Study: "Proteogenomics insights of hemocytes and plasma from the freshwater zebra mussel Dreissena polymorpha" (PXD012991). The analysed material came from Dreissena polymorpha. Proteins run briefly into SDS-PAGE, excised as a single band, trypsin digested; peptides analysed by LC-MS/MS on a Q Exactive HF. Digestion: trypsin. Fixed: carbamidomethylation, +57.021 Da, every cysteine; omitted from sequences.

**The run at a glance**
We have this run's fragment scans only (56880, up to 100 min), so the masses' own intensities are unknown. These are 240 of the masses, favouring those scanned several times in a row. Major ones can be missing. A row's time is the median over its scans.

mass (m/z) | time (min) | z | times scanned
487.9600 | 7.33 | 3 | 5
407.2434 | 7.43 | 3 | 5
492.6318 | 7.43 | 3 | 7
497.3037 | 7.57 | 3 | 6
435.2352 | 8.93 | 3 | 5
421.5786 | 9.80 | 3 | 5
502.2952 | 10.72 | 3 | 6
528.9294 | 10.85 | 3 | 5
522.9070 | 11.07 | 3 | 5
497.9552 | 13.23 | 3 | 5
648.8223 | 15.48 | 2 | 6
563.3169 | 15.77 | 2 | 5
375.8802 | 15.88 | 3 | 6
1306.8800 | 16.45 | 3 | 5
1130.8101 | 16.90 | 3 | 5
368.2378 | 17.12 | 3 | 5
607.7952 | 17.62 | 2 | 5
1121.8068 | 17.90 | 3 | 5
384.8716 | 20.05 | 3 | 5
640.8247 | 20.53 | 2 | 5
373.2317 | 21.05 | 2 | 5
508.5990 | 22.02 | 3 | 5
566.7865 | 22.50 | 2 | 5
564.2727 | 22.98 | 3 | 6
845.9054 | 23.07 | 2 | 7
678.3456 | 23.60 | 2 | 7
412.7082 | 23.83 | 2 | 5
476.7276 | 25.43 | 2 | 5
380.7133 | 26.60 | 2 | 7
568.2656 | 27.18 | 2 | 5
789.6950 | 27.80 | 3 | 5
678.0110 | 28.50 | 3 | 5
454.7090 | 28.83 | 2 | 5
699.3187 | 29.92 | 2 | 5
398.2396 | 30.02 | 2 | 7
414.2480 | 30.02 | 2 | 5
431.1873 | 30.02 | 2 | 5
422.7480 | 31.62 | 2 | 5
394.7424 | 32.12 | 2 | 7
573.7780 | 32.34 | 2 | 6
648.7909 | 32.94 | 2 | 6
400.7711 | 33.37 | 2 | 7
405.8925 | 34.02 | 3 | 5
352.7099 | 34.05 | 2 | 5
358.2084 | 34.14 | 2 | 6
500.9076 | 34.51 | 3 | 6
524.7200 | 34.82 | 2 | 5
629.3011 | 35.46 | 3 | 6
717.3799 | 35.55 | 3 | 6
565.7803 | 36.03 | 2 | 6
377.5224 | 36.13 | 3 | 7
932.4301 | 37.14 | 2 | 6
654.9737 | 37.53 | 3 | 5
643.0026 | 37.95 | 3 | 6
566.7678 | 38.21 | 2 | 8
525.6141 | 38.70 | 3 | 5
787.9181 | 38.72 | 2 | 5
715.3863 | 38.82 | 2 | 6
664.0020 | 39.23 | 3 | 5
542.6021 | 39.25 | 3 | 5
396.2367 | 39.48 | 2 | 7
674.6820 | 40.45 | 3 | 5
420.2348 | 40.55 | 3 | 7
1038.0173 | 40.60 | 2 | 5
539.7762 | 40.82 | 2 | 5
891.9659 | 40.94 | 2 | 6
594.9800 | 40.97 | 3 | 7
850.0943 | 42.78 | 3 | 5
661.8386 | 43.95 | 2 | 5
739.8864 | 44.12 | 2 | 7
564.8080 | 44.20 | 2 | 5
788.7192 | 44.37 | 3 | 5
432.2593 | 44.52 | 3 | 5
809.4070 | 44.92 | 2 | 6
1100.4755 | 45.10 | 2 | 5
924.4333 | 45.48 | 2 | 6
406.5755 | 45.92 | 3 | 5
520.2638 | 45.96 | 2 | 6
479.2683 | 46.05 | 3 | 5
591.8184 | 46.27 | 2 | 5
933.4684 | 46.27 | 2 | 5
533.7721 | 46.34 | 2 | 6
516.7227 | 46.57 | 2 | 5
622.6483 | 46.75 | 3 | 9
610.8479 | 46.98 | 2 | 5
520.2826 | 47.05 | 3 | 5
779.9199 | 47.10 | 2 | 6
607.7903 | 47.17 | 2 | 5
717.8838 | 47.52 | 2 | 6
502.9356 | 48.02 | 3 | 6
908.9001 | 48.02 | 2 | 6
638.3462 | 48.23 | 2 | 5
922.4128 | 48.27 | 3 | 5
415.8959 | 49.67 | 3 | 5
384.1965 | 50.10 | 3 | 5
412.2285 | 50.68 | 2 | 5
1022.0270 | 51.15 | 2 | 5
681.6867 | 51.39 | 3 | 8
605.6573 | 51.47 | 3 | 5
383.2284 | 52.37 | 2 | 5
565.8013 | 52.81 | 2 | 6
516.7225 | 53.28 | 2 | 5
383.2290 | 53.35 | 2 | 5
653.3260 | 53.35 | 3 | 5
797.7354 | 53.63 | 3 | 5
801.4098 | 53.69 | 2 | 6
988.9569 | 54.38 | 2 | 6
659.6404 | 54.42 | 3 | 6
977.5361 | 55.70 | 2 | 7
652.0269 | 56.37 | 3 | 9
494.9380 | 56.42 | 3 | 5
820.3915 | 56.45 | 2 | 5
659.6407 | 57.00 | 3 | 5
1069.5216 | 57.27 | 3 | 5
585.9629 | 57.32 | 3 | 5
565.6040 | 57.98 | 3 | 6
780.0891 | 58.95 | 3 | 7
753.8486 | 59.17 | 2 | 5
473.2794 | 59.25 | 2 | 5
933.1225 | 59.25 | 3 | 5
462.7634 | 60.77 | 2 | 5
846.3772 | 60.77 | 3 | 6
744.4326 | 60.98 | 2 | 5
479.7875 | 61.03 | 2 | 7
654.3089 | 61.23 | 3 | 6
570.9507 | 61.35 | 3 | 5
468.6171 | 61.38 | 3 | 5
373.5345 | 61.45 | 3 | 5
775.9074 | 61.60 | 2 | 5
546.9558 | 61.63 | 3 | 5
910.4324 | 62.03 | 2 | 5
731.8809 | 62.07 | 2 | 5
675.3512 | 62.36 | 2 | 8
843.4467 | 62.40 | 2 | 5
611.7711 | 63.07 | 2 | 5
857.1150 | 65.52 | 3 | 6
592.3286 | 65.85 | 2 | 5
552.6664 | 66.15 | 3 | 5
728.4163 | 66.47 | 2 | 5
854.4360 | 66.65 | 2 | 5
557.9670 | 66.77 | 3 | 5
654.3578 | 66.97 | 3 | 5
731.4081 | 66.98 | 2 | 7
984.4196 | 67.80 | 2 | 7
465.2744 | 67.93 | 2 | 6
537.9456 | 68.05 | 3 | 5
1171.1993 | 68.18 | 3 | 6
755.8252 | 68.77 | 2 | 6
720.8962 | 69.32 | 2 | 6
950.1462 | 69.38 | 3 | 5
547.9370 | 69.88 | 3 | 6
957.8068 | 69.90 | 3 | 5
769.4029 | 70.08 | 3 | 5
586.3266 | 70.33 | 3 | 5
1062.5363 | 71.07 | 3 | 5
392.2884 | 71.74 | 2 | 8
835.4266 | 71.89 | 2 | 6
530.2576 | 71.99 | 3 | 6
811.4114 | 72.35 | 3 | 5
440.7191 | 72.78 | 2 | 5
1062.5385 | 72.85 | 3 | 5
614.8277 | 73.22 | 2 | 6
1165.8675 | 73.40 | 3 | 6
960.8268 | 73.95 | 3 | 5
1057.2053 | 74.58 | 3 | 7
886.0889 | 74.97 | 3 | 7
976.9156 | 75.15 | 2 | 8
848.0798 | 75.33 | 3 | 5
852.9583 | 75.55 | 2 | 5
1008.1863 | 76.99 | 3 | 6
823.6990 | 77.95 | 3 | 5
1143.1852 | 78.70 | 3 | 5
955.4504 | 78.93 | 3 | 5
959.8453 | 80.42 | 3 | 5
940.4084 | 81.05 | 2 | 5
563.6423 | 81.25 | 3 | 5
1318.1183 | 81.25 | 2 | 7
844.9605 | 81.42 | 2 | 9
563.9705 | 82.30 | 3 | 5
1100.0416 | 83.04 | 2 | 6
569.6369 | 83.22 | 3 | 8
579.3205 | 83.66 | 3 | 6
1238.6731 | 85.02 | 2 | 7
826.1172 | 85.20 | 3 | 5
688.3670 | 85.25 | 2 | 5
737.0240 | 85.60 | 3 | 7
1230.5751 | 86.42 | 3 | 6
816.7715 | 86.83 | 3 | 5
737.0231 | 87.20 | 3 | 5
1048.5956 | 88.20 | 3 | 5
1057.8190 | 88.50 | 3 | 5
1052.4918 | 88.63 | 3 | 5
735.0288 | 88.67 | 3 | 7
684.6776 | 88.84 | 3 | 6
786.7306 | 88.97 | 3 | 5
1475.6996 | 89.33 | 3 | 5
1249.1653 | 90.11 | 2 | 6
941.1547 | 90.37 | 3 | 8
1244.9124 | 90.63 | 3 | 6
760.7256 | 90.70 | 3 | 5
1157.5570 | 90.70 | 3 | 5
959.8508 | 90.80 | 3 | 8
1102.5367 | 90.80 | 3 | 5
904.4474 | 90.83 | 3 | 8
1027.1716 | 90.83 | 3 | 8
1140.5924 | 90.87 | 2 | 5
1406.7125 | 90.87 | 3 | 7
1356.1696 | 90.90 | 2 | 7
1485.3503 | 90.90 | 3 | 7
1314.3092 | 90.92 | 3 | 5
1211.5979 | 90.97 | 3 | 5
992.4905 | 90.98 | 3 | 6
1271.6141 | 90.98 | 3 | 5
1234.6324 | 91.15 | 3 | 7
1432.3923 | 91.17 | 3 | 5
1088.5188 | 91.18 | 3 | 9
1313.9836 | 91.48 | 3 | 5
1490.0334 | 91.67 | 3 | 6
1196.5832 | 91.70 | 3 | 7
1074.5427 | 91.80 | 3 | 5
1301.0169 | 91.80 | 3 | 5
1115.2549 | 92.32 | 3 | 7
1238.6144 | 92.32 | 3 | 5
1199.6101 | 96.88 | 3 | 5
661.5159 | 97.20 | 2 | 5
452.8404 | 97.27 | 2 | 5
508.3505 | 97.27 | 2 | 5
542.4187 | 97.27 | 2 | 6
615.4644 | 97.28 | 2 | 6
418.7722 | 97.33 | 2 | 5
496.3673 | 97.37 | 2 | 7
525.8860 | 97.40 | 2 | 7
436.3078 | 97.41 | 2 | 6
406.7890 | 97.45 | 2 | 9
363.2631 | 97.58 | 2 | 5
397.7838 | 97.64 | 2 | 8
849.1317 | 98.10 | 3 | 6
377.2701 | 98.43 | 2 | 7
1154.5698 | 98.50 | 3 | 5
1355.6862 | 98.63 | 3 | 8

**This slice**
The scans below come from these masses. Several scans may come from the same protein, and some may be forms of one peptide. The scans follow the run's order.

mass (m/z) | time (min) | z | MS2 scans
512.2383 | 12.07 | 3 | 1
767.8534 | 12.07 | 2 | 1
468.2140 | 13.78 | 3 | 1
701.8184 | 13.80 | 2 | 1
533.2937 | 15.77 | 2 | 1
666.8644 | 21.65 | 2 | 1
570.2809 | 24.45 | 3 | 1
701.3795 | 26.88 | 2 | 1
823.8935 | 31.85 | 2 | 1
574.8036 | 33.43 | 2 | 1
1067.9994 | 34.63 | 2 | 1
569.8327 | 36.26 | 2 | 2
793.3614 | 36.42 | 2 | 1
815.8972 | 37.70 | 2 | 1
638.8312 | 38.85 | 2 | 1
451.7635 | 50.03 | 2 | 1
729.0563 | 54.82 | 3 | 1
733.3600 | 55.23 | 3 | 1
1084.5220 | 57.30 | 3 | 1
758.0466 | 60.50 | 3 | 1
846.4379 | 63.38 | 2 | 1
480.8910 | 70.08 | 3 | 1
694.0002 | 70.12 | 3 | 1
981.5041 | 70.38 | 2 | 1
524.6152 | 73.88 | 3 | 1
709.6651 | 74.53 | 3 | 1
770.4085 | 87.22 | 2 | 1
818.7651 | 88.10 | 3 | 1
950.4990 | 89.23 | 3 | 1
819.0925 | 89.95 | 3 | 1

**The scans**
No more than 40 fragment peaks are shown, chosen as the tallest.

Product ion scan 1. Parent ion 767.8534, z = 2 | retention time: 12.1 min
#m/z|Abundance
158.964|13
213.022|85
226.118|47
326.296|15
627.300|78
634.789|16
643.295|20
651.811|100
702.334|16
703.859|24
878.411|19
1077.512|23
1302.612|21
Peak assignments: {"y11(2+)": 651.811, "y5": 627.300, "int. PQ": 226.118, "y9": 1077.512, "y11": 1302.612, "y11-NH3(2+)": 643.295, "y7": 878.411, "y12(2+)": 702.334}
ID: MTPQAQNHPSHMR [probable]
Protein: Wiskott-Aldrich syndrome protein family member (DPMN_050697, A0A9D4HNB3)

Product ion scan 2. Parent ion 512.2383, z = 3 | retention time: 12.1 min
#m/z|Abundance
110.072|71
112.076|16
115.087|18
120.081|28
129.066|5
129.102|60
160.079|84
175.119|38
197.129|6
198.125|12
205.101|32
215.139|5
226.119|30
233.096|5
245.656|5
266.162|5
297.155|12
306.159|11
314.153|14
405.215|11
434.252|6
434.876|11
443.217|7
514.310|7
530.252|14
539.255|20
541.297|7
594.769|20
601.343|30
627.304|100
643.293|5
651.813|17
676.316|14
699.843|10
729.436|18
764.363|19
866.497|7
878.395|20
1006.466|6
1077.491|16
The same neutral mass as scan 1, at another charge and at about the same time. The peaks in common include scan 1's y5, y7, y9 and y11(2+).
Peak assignments: {"y5": 627.304, "H immonium": 110.072, "y1": 175.119, "a2": 205.101, "int. PQ": 226.119, "y10-NH3(2+)": 594.769, "y7": 878.395, "y9(2+)": 539.255, "y6": 764.363, "y11(2+)": 651.813, "y9": 1077.491, "y5(2+)": 314.153, "int. PQAQNH": 676.316, "y4": 530.252, "int. PQA": 297.155, "int. PQ-CO": 198.125, "y11(3+)": 434.876, "y2": 306.159, "y3": 443.217, "y8": 1006.466, "y11-NH3(2+)": 643.293, "b2": 233.096}
ID: MTPQAQNHPSHMR [confident]
Protein: Wiskott-Aldrich syndrome protein family member (DPMN_050697, A0A9D4HNB3)

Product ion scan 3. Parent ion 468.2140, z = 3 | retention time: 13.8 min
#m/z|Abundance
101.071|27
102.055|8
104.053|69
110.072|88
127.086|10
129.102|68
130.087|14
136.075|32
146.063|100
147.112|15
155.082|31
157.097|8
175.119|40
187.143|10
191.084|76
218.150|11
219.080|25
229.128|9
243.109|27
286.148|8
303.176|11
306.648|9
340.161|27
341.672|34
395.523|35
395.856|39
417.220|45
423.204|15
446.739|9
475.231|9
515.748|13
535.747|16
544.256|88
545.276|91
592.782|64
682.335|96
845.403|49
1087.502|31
Peak assignments: {"y5": 682.335, "y4": 545.276, "H immonium": 110.072, "y9(2+)": 544.256, "a2": 191.084, "M immonium": 104.053, "y10(2+)": 592.782, "y6": 845.403, "y3": 417.220, "y1": 175.119, "y10(3+)+i": 395.856, "y10(3+)": 395.523, "y5(2+)": 341.672, "Y immonium": 136.075, "y9": 1087.502, "int. PG": 155.082, "int. QN": 243.109, "int. PGGQ": 340.161, "Q immonium": 101.071, "b2": 219.080, "y9-NH3(2+)": 535.747, "y6(2+)": 423.204, "y8(2+)": 515.748, "y2": 303.176, "int. PG-CO": 127.086, "y2-NH3": 286.148}
ID: MSPGGQYHQNQR [confident]
Protein: Wiskott-Aldrich syndrome protein family member (DPMN_050697, A0A9D4HNB3)

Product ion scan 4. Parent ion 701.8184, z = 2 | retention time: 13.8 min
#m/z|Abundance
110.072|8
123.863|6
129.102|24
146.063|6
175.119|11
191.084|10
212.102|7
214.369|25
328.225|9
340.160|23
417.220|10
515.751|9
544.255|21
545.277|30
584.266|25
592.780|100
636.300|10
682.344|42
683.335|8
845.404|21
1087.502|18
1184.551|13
Same neutral mass as scan 3, in a different charge state and at about the same time. Shared peaks include that scan's y3, y4, y5, y6, y8(2+), y9, y9(2+) and y10(2+).
Peak assignments: {"y10(2+)": 592.780, "y5": 682.344, "y4": 545.277, "y10-NH3(2+)": 584.266, "int. PGGQ": 340.160, "y6": 845.404, "y9(2+)": 544.255, "y9": 1087.502, "y10": 1184.551, "y1": 175.119, "a2": 191.084, "y3": 417.220, "y11(2+)": 636.300, "y8(2+)": 515.751, "H immonium": 110.072, "int. PGG": 212.102}
ID: MSPGGQYHQNQR [confident]
Protein: Wiskott-Aldrich syndrome protein family member (DPMN_050697, A0A9D4HNB3)

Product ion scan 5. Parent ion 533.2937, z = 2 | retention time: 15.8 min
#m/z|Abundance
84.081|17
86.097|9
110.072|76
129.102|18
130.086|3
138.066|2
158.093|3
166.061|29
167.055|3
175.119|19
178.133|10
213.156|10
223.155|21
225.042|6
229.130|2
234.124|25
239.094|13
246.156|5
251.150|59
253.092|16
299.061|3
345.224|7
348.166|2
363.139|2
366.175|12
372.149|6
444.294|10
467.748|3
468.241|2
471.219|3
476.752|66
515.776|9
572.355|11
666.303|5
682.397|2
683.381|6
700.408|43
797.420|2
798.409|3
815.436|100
Peak assignments: {"y7": 815.436, "H immonium": 110.072, "y8(2+)": 476.752, "b2": 251.150, "y6": 700.408, "a2": 223.155, "y1": 175.119, "int. HD": 253.092, "b3": 366.175, "y5": 572.355, "y4": 444.294, "L/I immonium": 86.097, "y3": 345.224, "int. DQQ": 372.149, "y6-NH3": 683.381, "y2": 246.156, "y1-NH3": 158.093, "y8-H2O(2+)": 467.748, "int. DQQV": 471.219, "y7-NH3": 798.409, "y2-NH3": 229.130, "b3-H2O": 348.166, "y8-NH3(2+)": 468.241, "y7-H2O": 797.420}
ID: LHDQQVVAR [confident]
Protein: Wiskott-Aldrich syndrome protein family member (DPMN_050697, A0A9D4HNB3)

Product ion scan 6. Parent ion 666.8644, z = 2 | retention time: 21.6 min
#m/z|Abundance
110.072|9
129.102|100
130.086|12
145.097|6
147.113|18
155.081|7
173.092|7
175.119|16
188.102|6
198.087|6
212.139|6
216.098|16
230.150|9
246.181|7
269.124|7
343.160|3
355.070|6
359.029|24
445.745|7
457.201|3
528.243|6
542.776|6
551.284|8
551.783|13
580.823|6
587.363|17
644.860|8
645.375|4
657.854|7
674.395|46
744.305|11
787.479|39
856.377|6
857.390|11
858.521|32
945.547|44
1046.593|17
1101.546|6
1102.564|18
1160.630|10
Peak assignments: {"y7": 674.395, "y10": 945.547, "y8": 787.479, "y9": 858.521, "y6": 587.363, "y11": 1046.593, "int. TN": 216.098, "y1": 175.119, "y12": 1160.630, "b2": 173.092, "b3-H2O": 269.124, "b2-H2O": 155.081, "precursor-H2O(2+)": 657.854, "y12(2+)": 580.823, "int. TN-H2O": 198.087, "int. TN-CO": 188.102, "a2": 145.097, "b6-H2O": 528.243, "b5-H2O": 457.201}
ID: ATNTSALSGAGVKR [confident]
Protein: Sorting nexin-2 (DPMN_100729, A0A9D4LGF3)

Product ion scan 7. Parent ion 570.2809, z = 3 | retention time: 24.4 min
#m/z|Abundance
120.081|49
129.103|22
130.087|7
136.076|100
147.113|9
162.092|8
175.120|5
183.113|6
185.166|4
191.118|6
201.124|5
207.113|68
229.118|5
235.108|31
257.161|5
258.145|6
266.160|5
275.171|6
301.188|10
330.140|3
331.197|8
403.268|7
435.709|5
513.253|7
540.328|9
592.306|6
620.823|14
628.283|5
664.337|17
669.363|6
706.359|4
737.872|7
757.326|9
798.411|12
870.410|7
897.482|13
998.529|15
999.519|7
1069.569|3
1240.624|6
Peak assignments: {"Y immonium": 136.076, "a2": 207.113, "F immonium": 120.081, "b2": 235.108, "y1-H2O": 129.103, "y13(2+)": 664.337, "y8": 998.529, "y12(2+)": 620.823, "y7": 897.482, "y6": 798.411, "y1": 147.113, "y4": 540.328, "y3": 403.268, "y14(2+)": 737.872, "y1-NH3": 130.087, "y2-NH3": 258.145, "y12": 1240.624, "y11(2+)": 592.306, "int. TV-H2O": 183.113, "y2": 275.171, "y5": 669.363, "int. TV": 201.124, "int. HK": 266.160, "y2-H2O": 257.161, "int. VE": 229.118, "y9": 1069.569}
ID: YAFSGGGATVEEHKQK [confident]
Protein: Tryptophan--tRNA ligase, cytoplasmic (DPMN_097311, A0A9D4R5M3)
Probably mixed in: LGVIEDHSNR (2+), giving y1 175.120, y4 513.253, y5 628.283, y6 757.326, y7 870.410

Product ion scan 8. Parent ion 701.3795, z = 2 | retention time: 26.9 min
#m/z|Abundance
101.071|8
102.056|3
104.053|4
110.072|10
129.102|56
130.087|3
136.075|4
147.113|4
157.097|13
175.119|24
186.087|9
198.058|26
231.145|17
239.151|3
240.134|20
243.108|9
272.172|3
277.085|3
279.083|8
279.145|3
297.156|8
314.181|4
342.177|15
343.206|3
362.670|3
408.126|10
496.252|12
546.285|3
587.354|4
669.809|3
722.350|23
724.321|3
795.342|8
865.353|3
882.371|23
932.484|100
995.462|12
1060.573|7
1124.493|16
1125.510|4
Peak assignments: {"y8": 932.484, "a2": 129.102, "y1": 175.119, "y6": 722.350, "b4": 342.177, "b2": 157.097, "y4": 496.252, "int. GQ": 186.087, "int. GGQ": 243.108, "Q immonium": 101.071, "y9": 1060.573, "a4": 314.181, "Y immonium": 136.075, "E immonium": 102.056}
ID: VGGQKPIPEGYTR [confident]
Protein: Wiskott-Aldrich syndrome protein family member (DPMN_050697, A0A9D4HNB3)
Probably mixed in: M[Oxidation]MELSANSSCTR (2+), giving b2 279.083, b3 408.126, y7 795.342, y8 882.371, y9 995.462, y10 1124.493

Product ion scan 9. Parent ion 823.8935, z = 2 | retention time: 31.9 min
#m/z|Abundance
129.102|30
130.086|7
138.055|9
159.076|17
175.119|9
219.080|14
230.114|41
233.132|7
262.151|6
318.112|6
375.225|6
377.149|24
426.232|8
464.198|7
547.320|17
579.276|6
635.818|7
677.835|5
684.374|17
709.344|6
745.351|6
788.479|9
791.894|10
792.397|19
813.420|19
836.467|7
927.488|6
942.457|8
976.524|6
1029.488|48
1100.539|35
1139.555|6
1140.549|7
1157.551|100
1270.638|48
Peak assignments: {"y11": 1157.551, "y12": 1270.638, "y9": 1029.488, "b3": 230.114, "y10": 1100.539, "b4": 377.149, "y7": 813.420, "precursor-CH4SO(2+)+i": 792.397, "y5": 547.320, "y6": 684.374, "b2": 159.076, "int. AM[Oxidation]": 219.080, "precursor-CH4SO(2+)": 791.894, "y1": 175.119, "y8": 942.457, "b5-CH4SO": 426.232, "y11-H2O+i": 1140.549, "y12(2+)": 635.818, "y2": 262.151, "y11(2+)": 579.276, "y11-H2O": 1139.555, "y13(2+)": 709.344}
ID: SAAM[Oxidation]LGASEEHTALSR [confident]
Protein: Sorting nexin-2 (DPMN_100729, A0A9D4LGF3)

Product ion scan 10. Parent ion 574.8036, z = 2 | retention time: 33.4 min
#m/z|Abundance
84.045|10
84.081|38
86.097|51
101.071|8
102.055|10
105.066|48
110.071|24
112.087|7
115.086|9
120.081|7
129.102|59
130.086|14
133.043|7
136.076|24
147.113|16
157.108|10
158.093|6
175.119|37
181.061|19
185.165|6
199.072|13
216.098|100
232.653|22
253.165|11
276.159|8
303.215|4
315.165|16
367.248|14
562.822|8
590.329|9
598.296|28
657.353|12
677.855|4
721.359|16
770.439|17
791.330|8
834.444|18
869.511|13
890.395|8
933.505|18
Peak assignments: {"b2": 216.098, "y1-H2O": 129.102, "L/I immonium": 86.097, "K-NH3 immonium": 84.081, "y8": 933.505, "y7": 834.444, "y7-CH4SO": 770.439, "b3": 315.165, "y6": 721.359, "y1": 147.113, "y1-NH3": 130.086, "b2-NH3": 199.072, "y8-CH4SO": 869.511, "y6-CH4SO": 657.353, "E immonium": 102.055, "E-H2O immonium": 84.045, "Q immonium": 101.071, "y2": 276.159}
ID: SQVLAM[Oxidation]NIEK [confident]
Protein: Eukaryotic translation initiation factor 3 subunit E (DPMN_177098, A0A9D4EAE0)

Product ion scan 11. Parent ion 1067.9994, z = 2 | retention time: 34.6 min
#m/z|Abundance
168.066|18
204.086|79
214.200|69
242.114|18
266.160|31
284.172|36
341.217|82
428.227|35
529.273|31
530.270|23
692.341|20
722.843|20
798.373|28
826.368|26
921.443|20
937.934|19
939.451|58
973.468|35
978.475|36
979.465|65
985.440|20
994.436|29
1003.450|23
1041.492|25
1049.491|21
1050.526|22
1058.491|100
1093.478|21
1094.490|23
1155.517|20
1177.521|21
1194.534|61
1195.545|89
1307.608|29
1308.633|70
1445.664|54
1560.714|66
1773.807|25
Peak assignments: no ion series assigned
ID: no reliable match

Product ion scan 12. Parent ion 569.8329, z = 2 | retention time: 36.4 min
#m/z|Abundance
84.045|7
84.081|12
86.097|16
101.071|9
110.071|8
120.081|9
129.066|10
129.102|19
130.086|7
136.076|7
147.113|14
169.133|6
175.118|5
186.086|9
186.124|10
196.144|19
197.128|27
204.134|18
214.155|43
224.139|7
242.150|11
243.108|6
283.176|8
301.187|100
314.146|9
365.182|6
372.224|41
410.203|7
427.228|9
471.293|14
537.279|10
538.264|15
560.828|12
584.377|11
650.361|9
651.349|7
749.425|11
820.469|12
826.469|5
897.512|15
Peak assignments: no ion series assigned
ID: no peptide assigned

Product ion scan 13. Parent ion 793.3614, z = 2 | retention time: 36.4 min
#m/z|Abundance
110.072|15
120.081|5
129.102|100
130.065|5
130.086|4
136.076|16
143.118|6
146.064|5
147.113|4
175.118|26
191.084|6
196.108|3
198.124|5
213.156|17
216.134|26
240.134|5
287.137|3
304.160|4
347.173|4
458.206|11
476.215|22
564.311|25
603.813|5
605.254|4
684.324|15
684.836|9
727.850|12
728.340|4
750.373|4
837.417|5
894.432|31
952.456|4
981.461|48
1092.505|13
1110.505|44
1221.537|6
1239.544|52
Peak assignments: {"y11": 1239.544, "y9": 981.461, "y10": 1110.505, "y8": 894.432, "y1": 175.118, "int. SK": 216.134, "y4": 564.311, "b4": 476.215, "y12(2+)": 684.324, "y10-H2O": 1092.505, "b4-H2O": 458.206, "a2": 191.084, "y11-H2O": 1221.537, "y7": 837.417, "int. SK-H2O": 198.124, "F immonium": 120.081, "y2": 304.160, "b5": 605.254, "y6": 750.373, "b3": 347.173, "y2-NH3": 287.137}
ID: MSKEESGSADFLER [confident]
Protein: Sorting nexin-2 (DPMN_100729, A0A9D4LGF3)

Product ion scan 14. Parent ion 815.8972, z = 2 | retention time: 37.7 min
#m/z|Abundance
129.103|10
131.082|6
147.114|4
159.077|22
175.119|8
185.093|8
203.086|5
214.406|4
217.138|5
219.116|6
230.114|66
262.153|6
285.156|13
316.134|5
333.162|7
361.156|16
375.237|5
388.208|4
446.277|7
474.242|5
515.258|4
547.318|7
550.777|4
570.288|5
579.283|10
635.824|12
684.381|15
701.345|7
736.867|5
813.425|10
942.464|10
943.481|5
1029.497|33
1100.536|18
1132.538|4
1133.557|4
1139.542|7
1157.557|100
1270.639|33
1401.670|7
Against scan 9, this peptide measures about 15.99 Da lighter. Shared peaks include that scan's y7, y8, y9, y10, y11, y11(2+), y12 and y12(2+). Shifted by that mass, divided by the ion's charge: that scan's b4 to 361.156, y13(2+) to 701.345.
Peak assignments: {"y11": 1157.557, "b3": 230.114, "y12": 1270.639, "y9": 1029.497, "b2": 159.077, "y10": 1100.536, "b4": 361.156, "y6": 684.381, "y12(2+)": 635.824, "y11(2+)": 579.283, "y7": 813.425, "y8": 942.464, "y1": 175.119, "a4": 333.162, "y13(2+)": 701.345, "y5": 547.318, "y13": 1401.670, "y11-H2O": 1139.542, "y4": 446.277, "a2": 131.082, "y2": 262.153, "int. AM": 203.086, "y3": 375.237, "y14(2+)": 736.867, "b5": 474.242, "y10(2+)": 550.777, "y9(2+)": 515.258}
ID: SAAMLGASEEHTALSR [confident]
Protein: Sorting nexin-2 (DPMN_100729, A0A9D4LGF3)

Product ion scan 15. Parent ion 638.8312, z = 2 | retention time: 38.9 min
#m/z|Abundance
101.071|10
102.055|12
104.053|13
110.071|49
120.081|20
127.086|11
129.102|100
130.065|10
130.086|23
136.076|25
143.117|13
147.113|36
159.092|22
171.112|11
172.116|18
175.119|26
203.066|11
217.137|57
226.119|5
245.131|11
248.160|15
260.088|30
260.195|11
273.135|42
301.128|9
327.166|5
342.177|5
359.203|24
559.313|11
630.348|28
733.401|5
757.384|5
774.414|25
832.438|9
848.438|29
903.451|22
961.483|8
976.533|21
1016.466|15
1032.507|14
Peak assignments: {"y1-H2O": 129.102, "a2": 273.135, "y1": 147.113, "y8": 848.438, "y1-NH3": 130.086, "W immonium": 159.092, "y9": 976.533, "y2": 248.160, "E immonium": 102.055, "b2": 301.128, "y7": 733.401}
ID: NWKDAEATLTK [probable]
Protein: Sorting nexin-2 (DPMN_100729, A0A9D4LGF3)

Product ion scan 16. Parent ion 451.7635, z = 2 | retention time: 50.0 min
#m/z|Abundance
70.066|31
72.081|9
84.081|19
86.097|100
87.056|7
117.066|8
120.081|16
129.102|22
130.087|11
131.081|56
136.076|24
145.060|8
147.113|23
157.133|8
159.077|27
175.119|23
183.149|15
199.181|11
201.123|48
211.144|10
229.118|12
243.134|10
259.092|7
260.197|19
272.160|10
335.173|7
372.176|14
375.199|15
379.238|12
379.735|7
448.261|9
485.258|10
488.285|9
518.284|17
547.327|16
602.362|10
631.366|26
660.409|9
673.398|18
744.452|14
Peak assignments: {"L/I immonium": 86.097, "a2": 131.081, "b2": 159.077, "y5": 631.366, "y1": 147.113, "y1-H2O": 129.102, "K-NH3 immonium": 84.081, "y2": 260.197, "y4": 518.284, "y6": 744.452, "int. LEE": 372.176, "y1-NH3": 130.087, "int. LLEE": 485.258, "b3": 272.160, "int. LE": 243.134, "int. EE": 259.092}
ID: SALLEEIK [confident]
Protein: Wiskott-Aldrich syndrome protein family member (DPMN_050697, A0A9D4HNB3)

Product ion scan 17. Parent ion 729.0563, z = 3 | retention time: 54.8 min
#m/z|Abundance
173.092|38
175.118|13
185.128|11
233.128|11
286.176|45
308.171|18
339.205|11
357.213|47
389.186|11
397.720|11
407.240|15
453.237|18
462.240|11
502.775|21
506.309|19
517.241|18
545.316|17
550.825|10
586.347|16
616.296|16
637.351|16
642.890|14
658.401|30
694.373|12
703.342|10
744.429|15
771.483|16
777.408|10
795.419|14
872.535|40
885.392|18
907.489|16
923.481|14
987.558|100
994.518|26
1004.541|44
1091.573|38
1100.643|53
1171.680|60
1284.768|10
Peak assignments: {"y8": 1004.541, "y9": 1091.573, "b10": 994.518, "y8(2+)": 502.775, "b5": 506.309, "int. PYQQ": 517.241, "b9-H2O(2+)": 453.237, "b3": 308.171, "y7": 907.489, "b6": 637.351, "y6": 744.429, "b4": 407.240, "b9": 923.481, "b8": 795.419, "b7": 694.373, "b9(2+)": 462.240, "int. PYQ": 389.186, "b8-H2O": 777.408}
ID: LGHVVMGTQAVSPYQQVIEK isolated at M+1 [confident]
Protein: Eukaryotic translation initiation factor 3 subunit E (DPMN_177098, A0A9D4EAE0)

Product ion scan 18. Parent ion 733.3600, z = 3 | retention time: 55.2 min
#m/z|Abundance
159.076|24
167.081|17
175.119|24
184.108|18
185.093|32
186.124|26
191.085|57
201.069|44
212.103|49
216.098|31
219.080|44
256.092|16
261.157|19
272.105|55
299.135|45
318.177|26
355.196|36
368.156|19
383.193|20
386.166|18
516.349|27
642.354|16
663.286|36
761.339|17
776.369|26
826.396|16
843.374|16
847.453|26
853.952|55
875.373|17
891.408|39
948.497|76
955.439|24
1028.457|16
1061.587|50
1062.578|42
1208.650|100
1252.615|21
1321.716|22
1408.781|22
Peak assignments: {"y10": 1208.650, "y8": 948.497, "a2": 191.085, "y15(2+)": 853.952, "b3-H2O": 272.105, "y9": 1061.587, "int. PN": 212.103, "int. PNS": 299.135, "b2-H2O": 201.069, "b2": 219.080, "y4": 516.349, "y7": 847.453, "int. SA": 159.076, "y12": 1408.781, "int. PNSS": 386.166, "int. PN-CO": 184.108}
ID: MSASDPNSSIFLTDTDKQIK [probable]
Protein: Tryptophan--tRNA ligase, cytoplasmic (DPMN_097311, A0A9D4R5M3)

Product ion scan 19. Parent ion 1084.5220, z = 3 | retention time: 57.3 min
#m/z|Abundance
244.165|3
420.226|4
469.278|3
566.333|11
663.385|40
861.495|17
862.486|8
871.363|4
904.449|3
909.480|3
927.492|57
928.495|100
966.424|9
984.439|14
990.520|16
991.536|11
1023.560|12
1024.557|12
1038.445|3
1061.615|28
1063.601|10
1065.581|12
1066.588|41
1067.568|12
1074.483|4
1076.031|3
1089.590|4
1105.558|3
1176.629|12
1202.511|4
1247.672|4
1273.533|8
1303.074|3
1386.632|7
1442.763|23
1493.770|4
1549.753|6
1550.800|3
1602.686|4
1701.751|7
Peak assignments: {"y6": 663.385, "y8": 861.495, "y9": 990.520, "b9": 984.439, "y11": 1176.629, "y5": 566.333, "b9-H2O": 966.424, "b12": 1273.533, "b13": 1386.632, "b16": 1701.751, "b15": 1602.686, "int. PPPQ": 420.226, "b8": 871.363, "y10": 1089.590, "y12": 1247.672, "y2": 244.165, "y4": 469.278}
ID: HTQSDNTSISSDISEVSSQASVEPTPPPQPK isolated at M+1 [confident]
Protein: Wiskott-Aldrich syndrome protein family member (DPMN_050697, A0A9D4HNB3)

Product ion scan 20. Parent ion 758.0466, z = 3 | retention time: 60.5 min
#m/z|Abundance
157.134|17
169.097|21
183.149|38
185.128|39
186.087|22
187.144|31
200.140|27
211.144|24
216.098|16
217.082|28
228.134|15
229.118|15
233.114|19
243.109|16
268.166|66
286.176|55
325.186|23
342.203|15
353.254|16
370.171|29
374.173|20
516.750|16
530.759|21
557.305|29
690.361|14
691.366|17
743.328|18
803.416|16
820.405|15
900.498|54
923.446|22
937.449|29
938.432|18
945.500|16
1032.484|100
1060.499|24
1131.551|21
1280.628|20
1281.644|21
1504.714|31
Peak assignments: {"y9": 1032.484, "b3-H2O": 268.166, "b3": 286.176, "b2": 185.128, "y13": 1504.714, "y17(2+)": 937.449, "int. PASN": 370.171, "y10": 1131.551, "int. PFE": 374.173, "a2": 157.134, "y6": 691.366, "y9(2+)": 516.750, "y7": 820.405}
ID: LATLPASNPFEVPDEGKTEEK [probable]
Protein: Sorting nexin-2 (DPMN_100729, A0A9D4LGF3)

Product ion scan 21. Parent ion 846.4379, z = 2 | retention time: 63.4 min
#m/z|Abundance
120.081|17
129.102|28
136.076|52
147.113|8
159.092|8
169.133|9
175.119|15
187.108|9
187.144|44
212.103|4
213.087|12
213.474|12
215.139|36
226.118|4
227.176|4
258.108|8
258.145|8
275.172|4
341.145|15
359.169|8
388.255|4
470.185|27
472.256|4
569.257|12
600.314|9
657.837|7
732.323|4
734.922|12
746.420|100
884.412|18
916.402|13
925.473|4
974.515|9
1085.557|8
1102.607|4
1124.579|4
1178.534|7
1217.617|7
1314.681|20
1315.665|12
Peak assignments: {"y7": 746.420, "Y immonium": 136.076, "a2": 187.144, "b2": 215.139, "y1-H2O": 129.102, "int. PDQE": 470.185, "y12": 1314.681, "F immonium": 120.081, "int. PDQ": 341.145, "int. PDQEV": 569.257, "int. PD": 213.087, "int. PGGFIQ": 600.314, "y1": 147.113, "int. QE": 258.108, "y2-NH3": 258.145, "y10-NH3": 1085.557, "int. PGGF": 359.169, "y11": 1217.617, "y12(2+)": 657.837, "int. PGGFI": 472.256, "y2": 275.172, "y3": 388.255, "int. PGG": 212.103}
ID: TLYPDQEVPGGFIQK [confident]
Protein: Eukaryotic translation initiation factor 3 subunit E (DPMN_177098, A0A9D4EAE0)

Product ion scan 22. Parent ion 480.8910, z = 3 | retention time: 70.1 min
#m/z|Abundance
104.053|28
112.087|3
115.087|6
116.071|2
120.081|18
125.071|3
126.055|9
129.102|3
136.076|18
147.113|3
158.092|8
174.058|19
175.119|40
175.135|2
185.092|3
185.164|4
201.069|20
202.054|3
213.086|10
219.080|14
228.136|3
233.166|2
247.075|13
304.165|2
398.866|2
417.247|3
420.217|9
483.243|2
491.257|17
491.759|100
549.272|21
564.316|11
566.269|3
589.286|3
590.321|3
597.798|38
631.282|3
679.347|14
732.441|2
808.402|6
Peak assignments: {"y7(2+)": 491.759, "y1": 175.119, "y9(2+)": 597.798, "M immonium": 104.053, "y8(2+)": 549.272, "F immonium": 120.081, "y5": 679.347, "a2": 219.080, "b2": 247.075, "y4": 564.316, "int. DP": 213.086, "y1-NH3": 158.092, "y9-NH3(2+)": 589.286, "y3": 417.247, "int. PDFRD": 631.282, "R-NH3 immonium": 112.087, "int. DP-CO": 185.092, "int. FRDF": 566.269, "y2": 304.165, "y9(3+)": 398.866, "y7-NH3(2+)": 483.243}
ID: MDPDFRDFLER [confident]
Protein: Sorting nexin-2 (DPMN_100729, A0A9D4LGF3)

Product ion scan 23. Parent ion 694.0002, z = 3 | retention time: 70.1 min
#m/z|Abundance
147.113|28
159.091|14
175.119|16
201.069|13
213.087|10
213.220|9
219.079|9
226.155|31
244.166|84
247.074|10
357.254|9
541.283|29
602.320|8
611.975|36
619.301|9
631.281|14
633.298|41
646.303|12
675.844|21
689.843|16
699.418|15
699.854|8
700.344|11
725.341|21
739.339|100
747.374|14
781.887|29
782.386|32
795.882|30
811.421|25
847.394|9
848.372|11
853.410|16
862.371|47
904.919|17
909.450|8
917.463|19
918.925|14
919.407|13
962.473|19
Relative to scan 22, this peptide measures about 639.33 Da heavier. Shared peaks include that scan's b2. Shifted by that mass, divided by the ion's charge: scan 22's y7(2+) to 811.421 (y13(2+) here), y9(2+) to 917.463 (y15(2+) here), y9(3+) to 611.975 (y15(3+) here).
Peak assignments: {"y2": 244.166, "b14(2+)": 862.371, "y15(3+)": 611.975, "y2-H2O": 226.155, "y1": 147.113, "y13(2+)": 811.421, "y15(2+)": 917.463, "b15(2+)": 918.925, "int. PDFRD": 631.281, "b2": 247.074, "y3": 357.254, "a2": 219.079, "y10(2+)": 602.320}
ID: MDPDFRDFLERDGELPK [probable]
Protein: Sorting nexin-2 (DPMN_100729, A0A9D4LGF3)

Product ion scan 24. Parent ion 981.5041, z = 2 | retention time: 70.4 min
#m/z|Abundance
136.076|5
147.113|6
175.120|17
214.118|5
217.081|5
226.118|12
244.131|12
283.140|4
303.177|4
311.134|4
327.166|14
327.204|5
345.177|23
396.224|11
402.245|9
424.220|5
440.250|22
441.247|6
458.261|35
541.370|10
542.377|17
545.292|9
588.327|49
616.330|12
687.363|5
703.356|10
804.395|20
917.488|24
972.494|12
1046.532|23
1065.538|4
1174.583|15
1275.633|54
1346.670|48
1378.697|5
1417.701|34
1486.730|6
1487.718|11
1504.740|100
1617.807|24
Peak assignments: {"y13": 1504.740, "y10": 1275.633, "y4": 588.327, "y11": 1346.670, "b4": 458.261, "y12": 1417.701, "y14": 1617.807, "y7": 917.488, "b3": 345.177, "y8": 1046.532, "b4-H2O": 440.250, "y6": 804.395, "y1": 175.120, "y9": 1174.583, "b3-H2O": 327.166, "b6": 616.330, "int. DK": 244.131, "precursor-H2O(2+)": 972.494, "y13-NH3": 1487.718, "y5": 703.356, "b5": 545.292, "y3": 402.245, "y13-H2O": 1486.730, "b7": 687.363, "b2": 217.081, "y2": 303.177}
ID: TDKISAATQEITDWVQR [confident]
Protein: Sorting nexin-2 (DPMN_100729, A0A9D4LGF3)

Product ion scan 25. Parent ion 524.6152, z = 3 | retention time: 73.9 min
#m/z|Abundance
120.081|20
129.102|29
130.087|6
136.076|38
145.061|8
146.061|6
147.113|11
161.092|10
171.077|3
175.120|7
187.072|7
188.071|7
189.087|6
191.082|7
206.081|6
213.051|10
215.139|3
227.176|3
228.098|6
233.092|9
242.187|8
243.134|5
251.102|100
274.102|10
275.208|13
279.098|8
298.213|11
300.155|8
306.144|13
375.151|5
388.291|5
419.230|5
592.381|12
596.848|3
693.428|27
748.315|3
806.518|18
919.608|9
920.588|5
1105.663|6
Peak assignments: {"a2": 251.102, "Y immonium": 136.076, "y1-H2O": 129.102, "y6": 693.428, "F immonium": 120.081, "y7": 806.518, "int. TGF": 306.144, "y2": 275.208, "y5": 592.381, "y1": 147.113, "int. SGE": 274.102, "int. TS-CO": 161.092, "int. LK": 242.187, "b2": 279.098, "int. GEL": 300.155, "int. SG": 145.061, "int. GE": 187.072, "y1-NH3": 130.087, "y10": 1105.663, "int. TS": 189.087, "y3": 388.291, "int. TSGE": 375.151, "int. EL": 243.134, "int. LTGF": 419.230, "b7-H2O": 748.315, "int. LL": 227.176, "y11(2+)": 596.848, "int. LT": 215.139, "int. TS-H2O": 171.077}
ID: DYTSGELLTGFLKK [confident]
Protein: Tryptophan--tRNA ligase, cytoplasmic (DPMN_097311, A0A9D4R5M3)

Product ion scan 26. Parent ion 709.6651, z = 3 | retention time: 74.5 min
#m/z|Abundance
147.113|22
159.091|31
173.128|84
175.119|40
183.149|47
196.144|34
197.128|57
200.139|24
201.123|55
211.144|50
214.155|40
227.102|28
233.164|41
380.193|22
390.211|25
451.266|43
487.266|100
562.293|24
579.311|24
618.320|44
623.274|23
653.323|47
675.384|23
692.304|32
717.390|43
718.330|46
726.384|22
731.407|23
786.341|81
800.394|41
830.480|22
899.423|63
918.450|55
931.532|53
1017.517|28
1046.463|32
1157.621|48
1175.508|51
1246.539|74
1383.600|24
Peak assignments: {"y10": 1246.539, "y9": 1175.508, "y5": 653.323, "y3": 451.266, "y6": 800.394, "a2": 214.155, "y1": 175.119, "y8": 1046.463, "y11(2+)": 692.304, "y11": 1383.600, "b7-H2O": 726.384}
ID: QLSSLSQHAEDMFSDLYR [probable]
Protein: Wiskott-Aldrich syndrome protein family member (DPMN_050697, A0A9D4HNB3)

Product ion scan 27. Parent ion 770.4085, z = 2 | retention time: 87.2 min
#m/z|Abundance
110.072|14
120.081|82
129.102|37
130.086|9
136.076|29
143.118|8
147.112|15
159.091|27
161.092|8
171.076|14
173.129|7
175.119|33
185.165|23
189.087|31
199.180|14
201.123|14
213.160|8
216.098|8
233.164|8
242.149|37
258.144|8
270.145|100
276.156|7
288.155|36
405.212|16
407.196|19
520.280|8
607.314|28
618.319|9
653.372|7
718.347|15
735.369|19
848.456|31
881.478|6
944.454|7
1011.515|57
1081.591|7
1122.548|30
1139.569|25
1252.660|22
Peak assignments: {"b3-H2O": 270.145, "y8": 1011.515, "int. IQ": 242.149, "y1-H2O": 129.102, "b3": 288.155, "b2": 189.087, "y7": 848.456, "y9-NH3": 1122.548, "Y immonium": 136.076, "y5": 607.314, "y9": 1139.569, "int. VI-CO": 185.165, "y10": 1252.660, "y6": 735.369, "y3": 407.196, "int. IQY": 405.212, "y6-NH3": 718.347, "y1": 147.112, "b2-H2O": 171.076, "int. SL": 201.123, "y1-NH3": 130.086, "y10-NH3(2+)": 618.319, "a2": 161.092, "y4": 520.280, "y2-H2O": 258.144, "int. QS": 216.098, "int. VI": 213.160, "int. SL-CO": 173.129, "y2": 276.156}
ID: TSVIQYLQSLMEK [confident]
Protein: Sorting nexin-2 (DPMN_100729, A0A9D4LGF3)

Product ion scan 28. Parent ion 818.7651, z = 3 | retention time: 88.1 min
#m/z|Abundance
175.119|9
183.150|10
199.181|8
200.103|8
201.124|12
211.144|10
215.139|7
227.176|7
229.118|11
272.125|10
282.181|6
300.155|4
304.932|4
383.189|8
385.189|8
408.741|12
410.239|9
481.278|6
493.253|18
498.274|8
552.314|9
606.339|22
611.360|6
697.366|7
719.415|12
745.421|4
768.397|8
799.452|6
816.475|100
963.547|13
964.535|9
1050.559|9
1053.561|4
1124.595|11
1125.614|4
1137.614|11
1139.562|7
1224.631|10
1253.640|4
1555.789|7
Peak assignments: {"y7": 816.475, "y5": 606.339, "y4": 493.253, "y8": 963.547, "b2": 201.124, "y6": 719.415, "y7(2+)": 408.741, "y10": 1137.614, "int. PL-CO": 183.150, "int. PL": 211.144, "y11": 1224.631, "y9": 1050.559, "int. PAIQ": 410.239, "y1": 175.119, "int. PAIQAA": 552.314, "b5-H2O": 498.274, "int. QA": 200.103, "int. LI-CO": 199.181, "y14": 1555.789, "int. LI": 227.176, "b6-H2O": 611.360, "int. PAI": 282.181, "int. PAIQA": 481.278, "y7-NH3": 799.452}
ID: ISFPAIQAAPSFSSSFPLIFNGR [confident]
Protein: Tryptophan--tRNA ligase, cytoplasmic (DPMN_097311, A0A9D4R5M3)

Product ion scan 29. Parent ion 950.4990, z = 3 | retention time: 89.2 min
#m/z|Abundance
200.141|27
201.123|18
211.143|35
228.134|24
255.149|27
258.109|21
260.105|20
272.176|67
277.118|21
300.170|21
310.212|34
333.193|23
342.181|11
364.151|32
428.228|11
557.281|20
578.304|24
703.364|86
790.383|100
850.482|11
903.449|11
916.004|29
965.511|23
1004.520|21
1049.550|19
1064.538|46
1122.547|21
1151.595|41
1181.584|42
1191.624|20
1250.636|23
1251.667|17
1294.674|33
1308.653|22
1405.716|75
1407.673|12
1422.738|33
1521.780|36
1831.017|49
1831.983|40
Peak assignments: {"y11-NH3(2+)": 703.364, "y11-NH3": 1405.716, "a2": 272.176, "y15": 1831.017, "y9": 1181.584, "y12": 1521.780, "int. PL": 211.143, "int. VPL": 310.212, "y11": 1422.738, "y10": 1294.674, "int. TFD": 364.151, "y15(2+)": 916.004, "int. VQ-CO": 200.141, "int. VQ": 228.134, "b21-NH3(2+)": 1250.636, "y7": 965.511, "y2": 333.193, "b2": 300.170, "int. QE": 258.109, "b4": 557.281, "y6": 850.482, "b3": 428.228}
ID: WLQETFDVPLVVQLTDDEKFLWK [confident]
Protein: Tryptophan--tRNA ligase, cytoplasmic (DPMN_097311, A0A9D4R5M3)

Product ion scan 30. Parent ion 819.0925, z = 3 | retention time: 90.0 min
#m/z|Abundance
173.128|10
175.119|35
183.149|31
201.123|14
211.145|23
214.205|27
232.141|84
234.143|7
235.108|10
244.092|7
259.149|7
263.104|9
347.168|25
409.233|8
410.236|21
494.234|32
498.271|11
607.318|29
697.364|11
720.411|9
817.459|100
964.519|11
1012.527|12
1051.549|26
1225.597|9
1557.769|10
Relative to scan 28, this peptide measures about 0.98 Da heavier. Shared peaks include that scan's b2 and y1. Moved by the same mass, divided by the ion's charge: that scan's y4 to 494.234, y5 to 607.318, y6 to 720.411, y7 to 817.459, y7(2+) to 409.233.
Peak assignments: {"y7": 817.459, "y2": 232.141, "y1": 175.119, "y4": 494.234, "int. PL-CO": 183.149, "y5": 607.318, "y9": 1051.549, "y3": 347.168, "int. PL": 211.145, "int. PAIQ": 410.236, "b2": 201.123, "b5-H2O": 498.271, "y8": 964.519, "a2": 173.128, "int. SF": 235.108, "y11": 1225.597, "y6": 720.411, "int. FN[Deamidated]": 263.104, "y7(2+)": 409.233}
ID: ISFPAIQAAPSFSSSFPLIFN[Deamidated]GR [confident]
Protein: Tryptophan--tRNA ligase, cytoplasmic (DPMN_097311, A0A9D4R5M3)

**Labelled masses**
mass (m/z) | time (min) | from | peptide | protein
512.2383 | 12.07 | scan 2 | MTPQAQNHPSHMR | Wiskott-Aldrich syndrome protein family member (A0A9D4HNB3)
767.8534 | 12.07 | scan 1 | MTPQAQNHPSHMR | Wiskott-Aldrich syndrome protein family member (A0A9D4HNB3)
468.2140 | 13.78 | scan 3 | MSPGGQYHQNQR | Wiskott-Aldrich syndrome protein family member (A0A9D4HNB3)
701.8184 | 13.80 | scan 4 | MSPGGQYHQNQR | Wiskott-Aldrich syndrome protein family member (A0A9D4HNB3)
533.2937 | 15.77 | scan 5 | LHDQQVVAR | Wiskott-Aldrich syndrome protein family member (A0A9D4HNB3)
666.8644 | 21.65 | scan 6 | ATNTSALSGAGVKR | Sorting nexin-2 (A0A9D4LGF3)
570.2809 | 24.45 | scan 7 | YAFSGGGATVEEHKQK | Tryptophan--tRNA ligase, cytoplasmic (A0A9D4R5M3)
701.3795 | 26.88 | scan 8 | VGGQKPIPEGYTR | Wiskott-Aldrich syndrome protein family member (A0A9D4HNB3)
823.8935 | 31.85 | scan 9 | SAAM[Oxidation]LGASEEHTALSR | Sorting nexin-2 (A0A9D4LGF3)
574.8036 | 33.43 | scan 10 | SQVLAM[Oxidation]NIEK | Eukaryotic translation initiation factor 3 subunit E (A0A9D4EAE0)
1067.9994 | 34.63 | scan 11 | unknown | -
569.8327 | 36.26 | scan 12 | unknown | -
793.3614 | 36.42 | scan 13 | MSKEESGSADFLER | Sorting nexin-2 (A0A9D4LGF3)
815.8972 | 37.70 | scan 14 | SAAMLGASEEHTALSR | Sorting nexin-2 (A0A9D4LGF3)
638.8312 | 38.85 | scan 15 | NWKDAEATLTK | Sorting nexin-2 (A0A9D4LGF3)
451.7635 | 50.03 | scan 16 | SALLEEIK | Wiskott-Aldrich syndrome protein family member (A0A9D4HNB3)
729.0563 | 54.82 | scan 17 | LGHVVMGTQAVSPYQQVIEK isolated at M+1 | Eukaryotic translation initiation factor 3 subunit E (A0A9D4EAE0)
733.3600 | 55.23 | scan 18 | MSASDPNSSIFLTDTDKQIK | Tryptophan--tRNA ligase, cytoplasmic (A0A9D4R5M3)
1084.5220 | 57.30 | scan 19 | HTQSDNTSISSDISEVSSQASVEPTPPPQPK isolated at M+1 | Wiskott-Aldrich syndrome protein family member (A0A9D4HNB3)
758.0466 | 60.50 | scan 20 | LATLPASNPFEVPDEGKTEEK | Sorting nexin-2 (A0A9D4LGF3)
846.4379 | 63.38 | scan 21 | TLYPDQEVPGGFIQK | Eukaryotic translation initiation factor 3 subunit E (A0A9D4EAE0)
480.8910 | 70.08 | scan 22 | MDPDFRDFLER | Sorting nexin-2 (A0A9D4LGF3)
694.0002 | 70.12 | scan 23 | MDPDFRDFLERDGELPK | Sorting nexin-2 (A0A9D4LGF3)
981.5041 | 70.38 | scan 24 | TDKISAATQEITDWVQR | Sorting nexin-2 (A0A9D4LGF3)
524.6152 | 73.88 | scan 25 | DYTSGELLTGFLKK | Tryptophan--tRNA ligase, cytoplasmic (A0A9D4R5M3)
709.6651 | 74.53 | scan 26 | QLSSLSQHAEDMFSDLYR | Wiskott-Aldrich syndrome protein family member (A0A9D4HNB3)
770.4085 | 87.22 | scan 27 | TSVIQYLQSLMEK | Sorting nexin-2 (A0A9D4LGF3)
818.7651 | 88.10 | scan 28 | ISFPAIQAAPSFSSSFPLIFNGR | Tryptophan--tRNA ligase, cytoplasmic (A0A9D4R5M3)
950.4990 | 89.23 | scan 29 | WLQETFDVPLVVQLTDDEKFLWK | Tryptophan--tRNA ligase, cytoplasmic (A0A9D4R5M3)
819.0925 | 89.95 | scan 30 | ISFPAIQAAPSFSSSFPLIFN[Deamidated]GR | Tryptophan--tRNA ligase, cytoplasmic (A0A9D4R5M3)

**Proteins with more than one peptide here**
- Scans 1, 2, 3, 4, 5, 8, 16, 19 and 26: 7 peptides of Wiskott-Aldrich syndrome protein family member (DPMN_050697, A0A9D4HNB3). These scans cover residues 40-57, 106-114, 226-238, 304-316, 430-441, 468-498 and 503-510 of its 611 residues.
- Scans 6, 9, 13, 14, 15, 20, 22, 23, 24 and 27: 9 peptides of Sorting nexin-2 (DPMN_100729, A0A9D4LGF3). These scans cover residues 2-22, 220-233, 253-283, 347-362, 416-426, 440-456 and 488-500 of its 519 residues.
- Scans 7, 18, 25, 28, 29 and 30: 5 peptides of Tryptophan--tRNA ligase, cytoplasmic (DPMN_097311, A0A9D4R5M3). These scans cover residues 121-143, 217-239, 289-308, 314-329 and 358-371 of its 409 residues.
- Scans 10, 17 and 21: 3 peptides of Eukaryotic translation initiation factor 3 subunit E (DPMN_177098, A0A9D4EAE0). These scans cover residues 60-74, 387-406 and 414-423 of its 439 residues.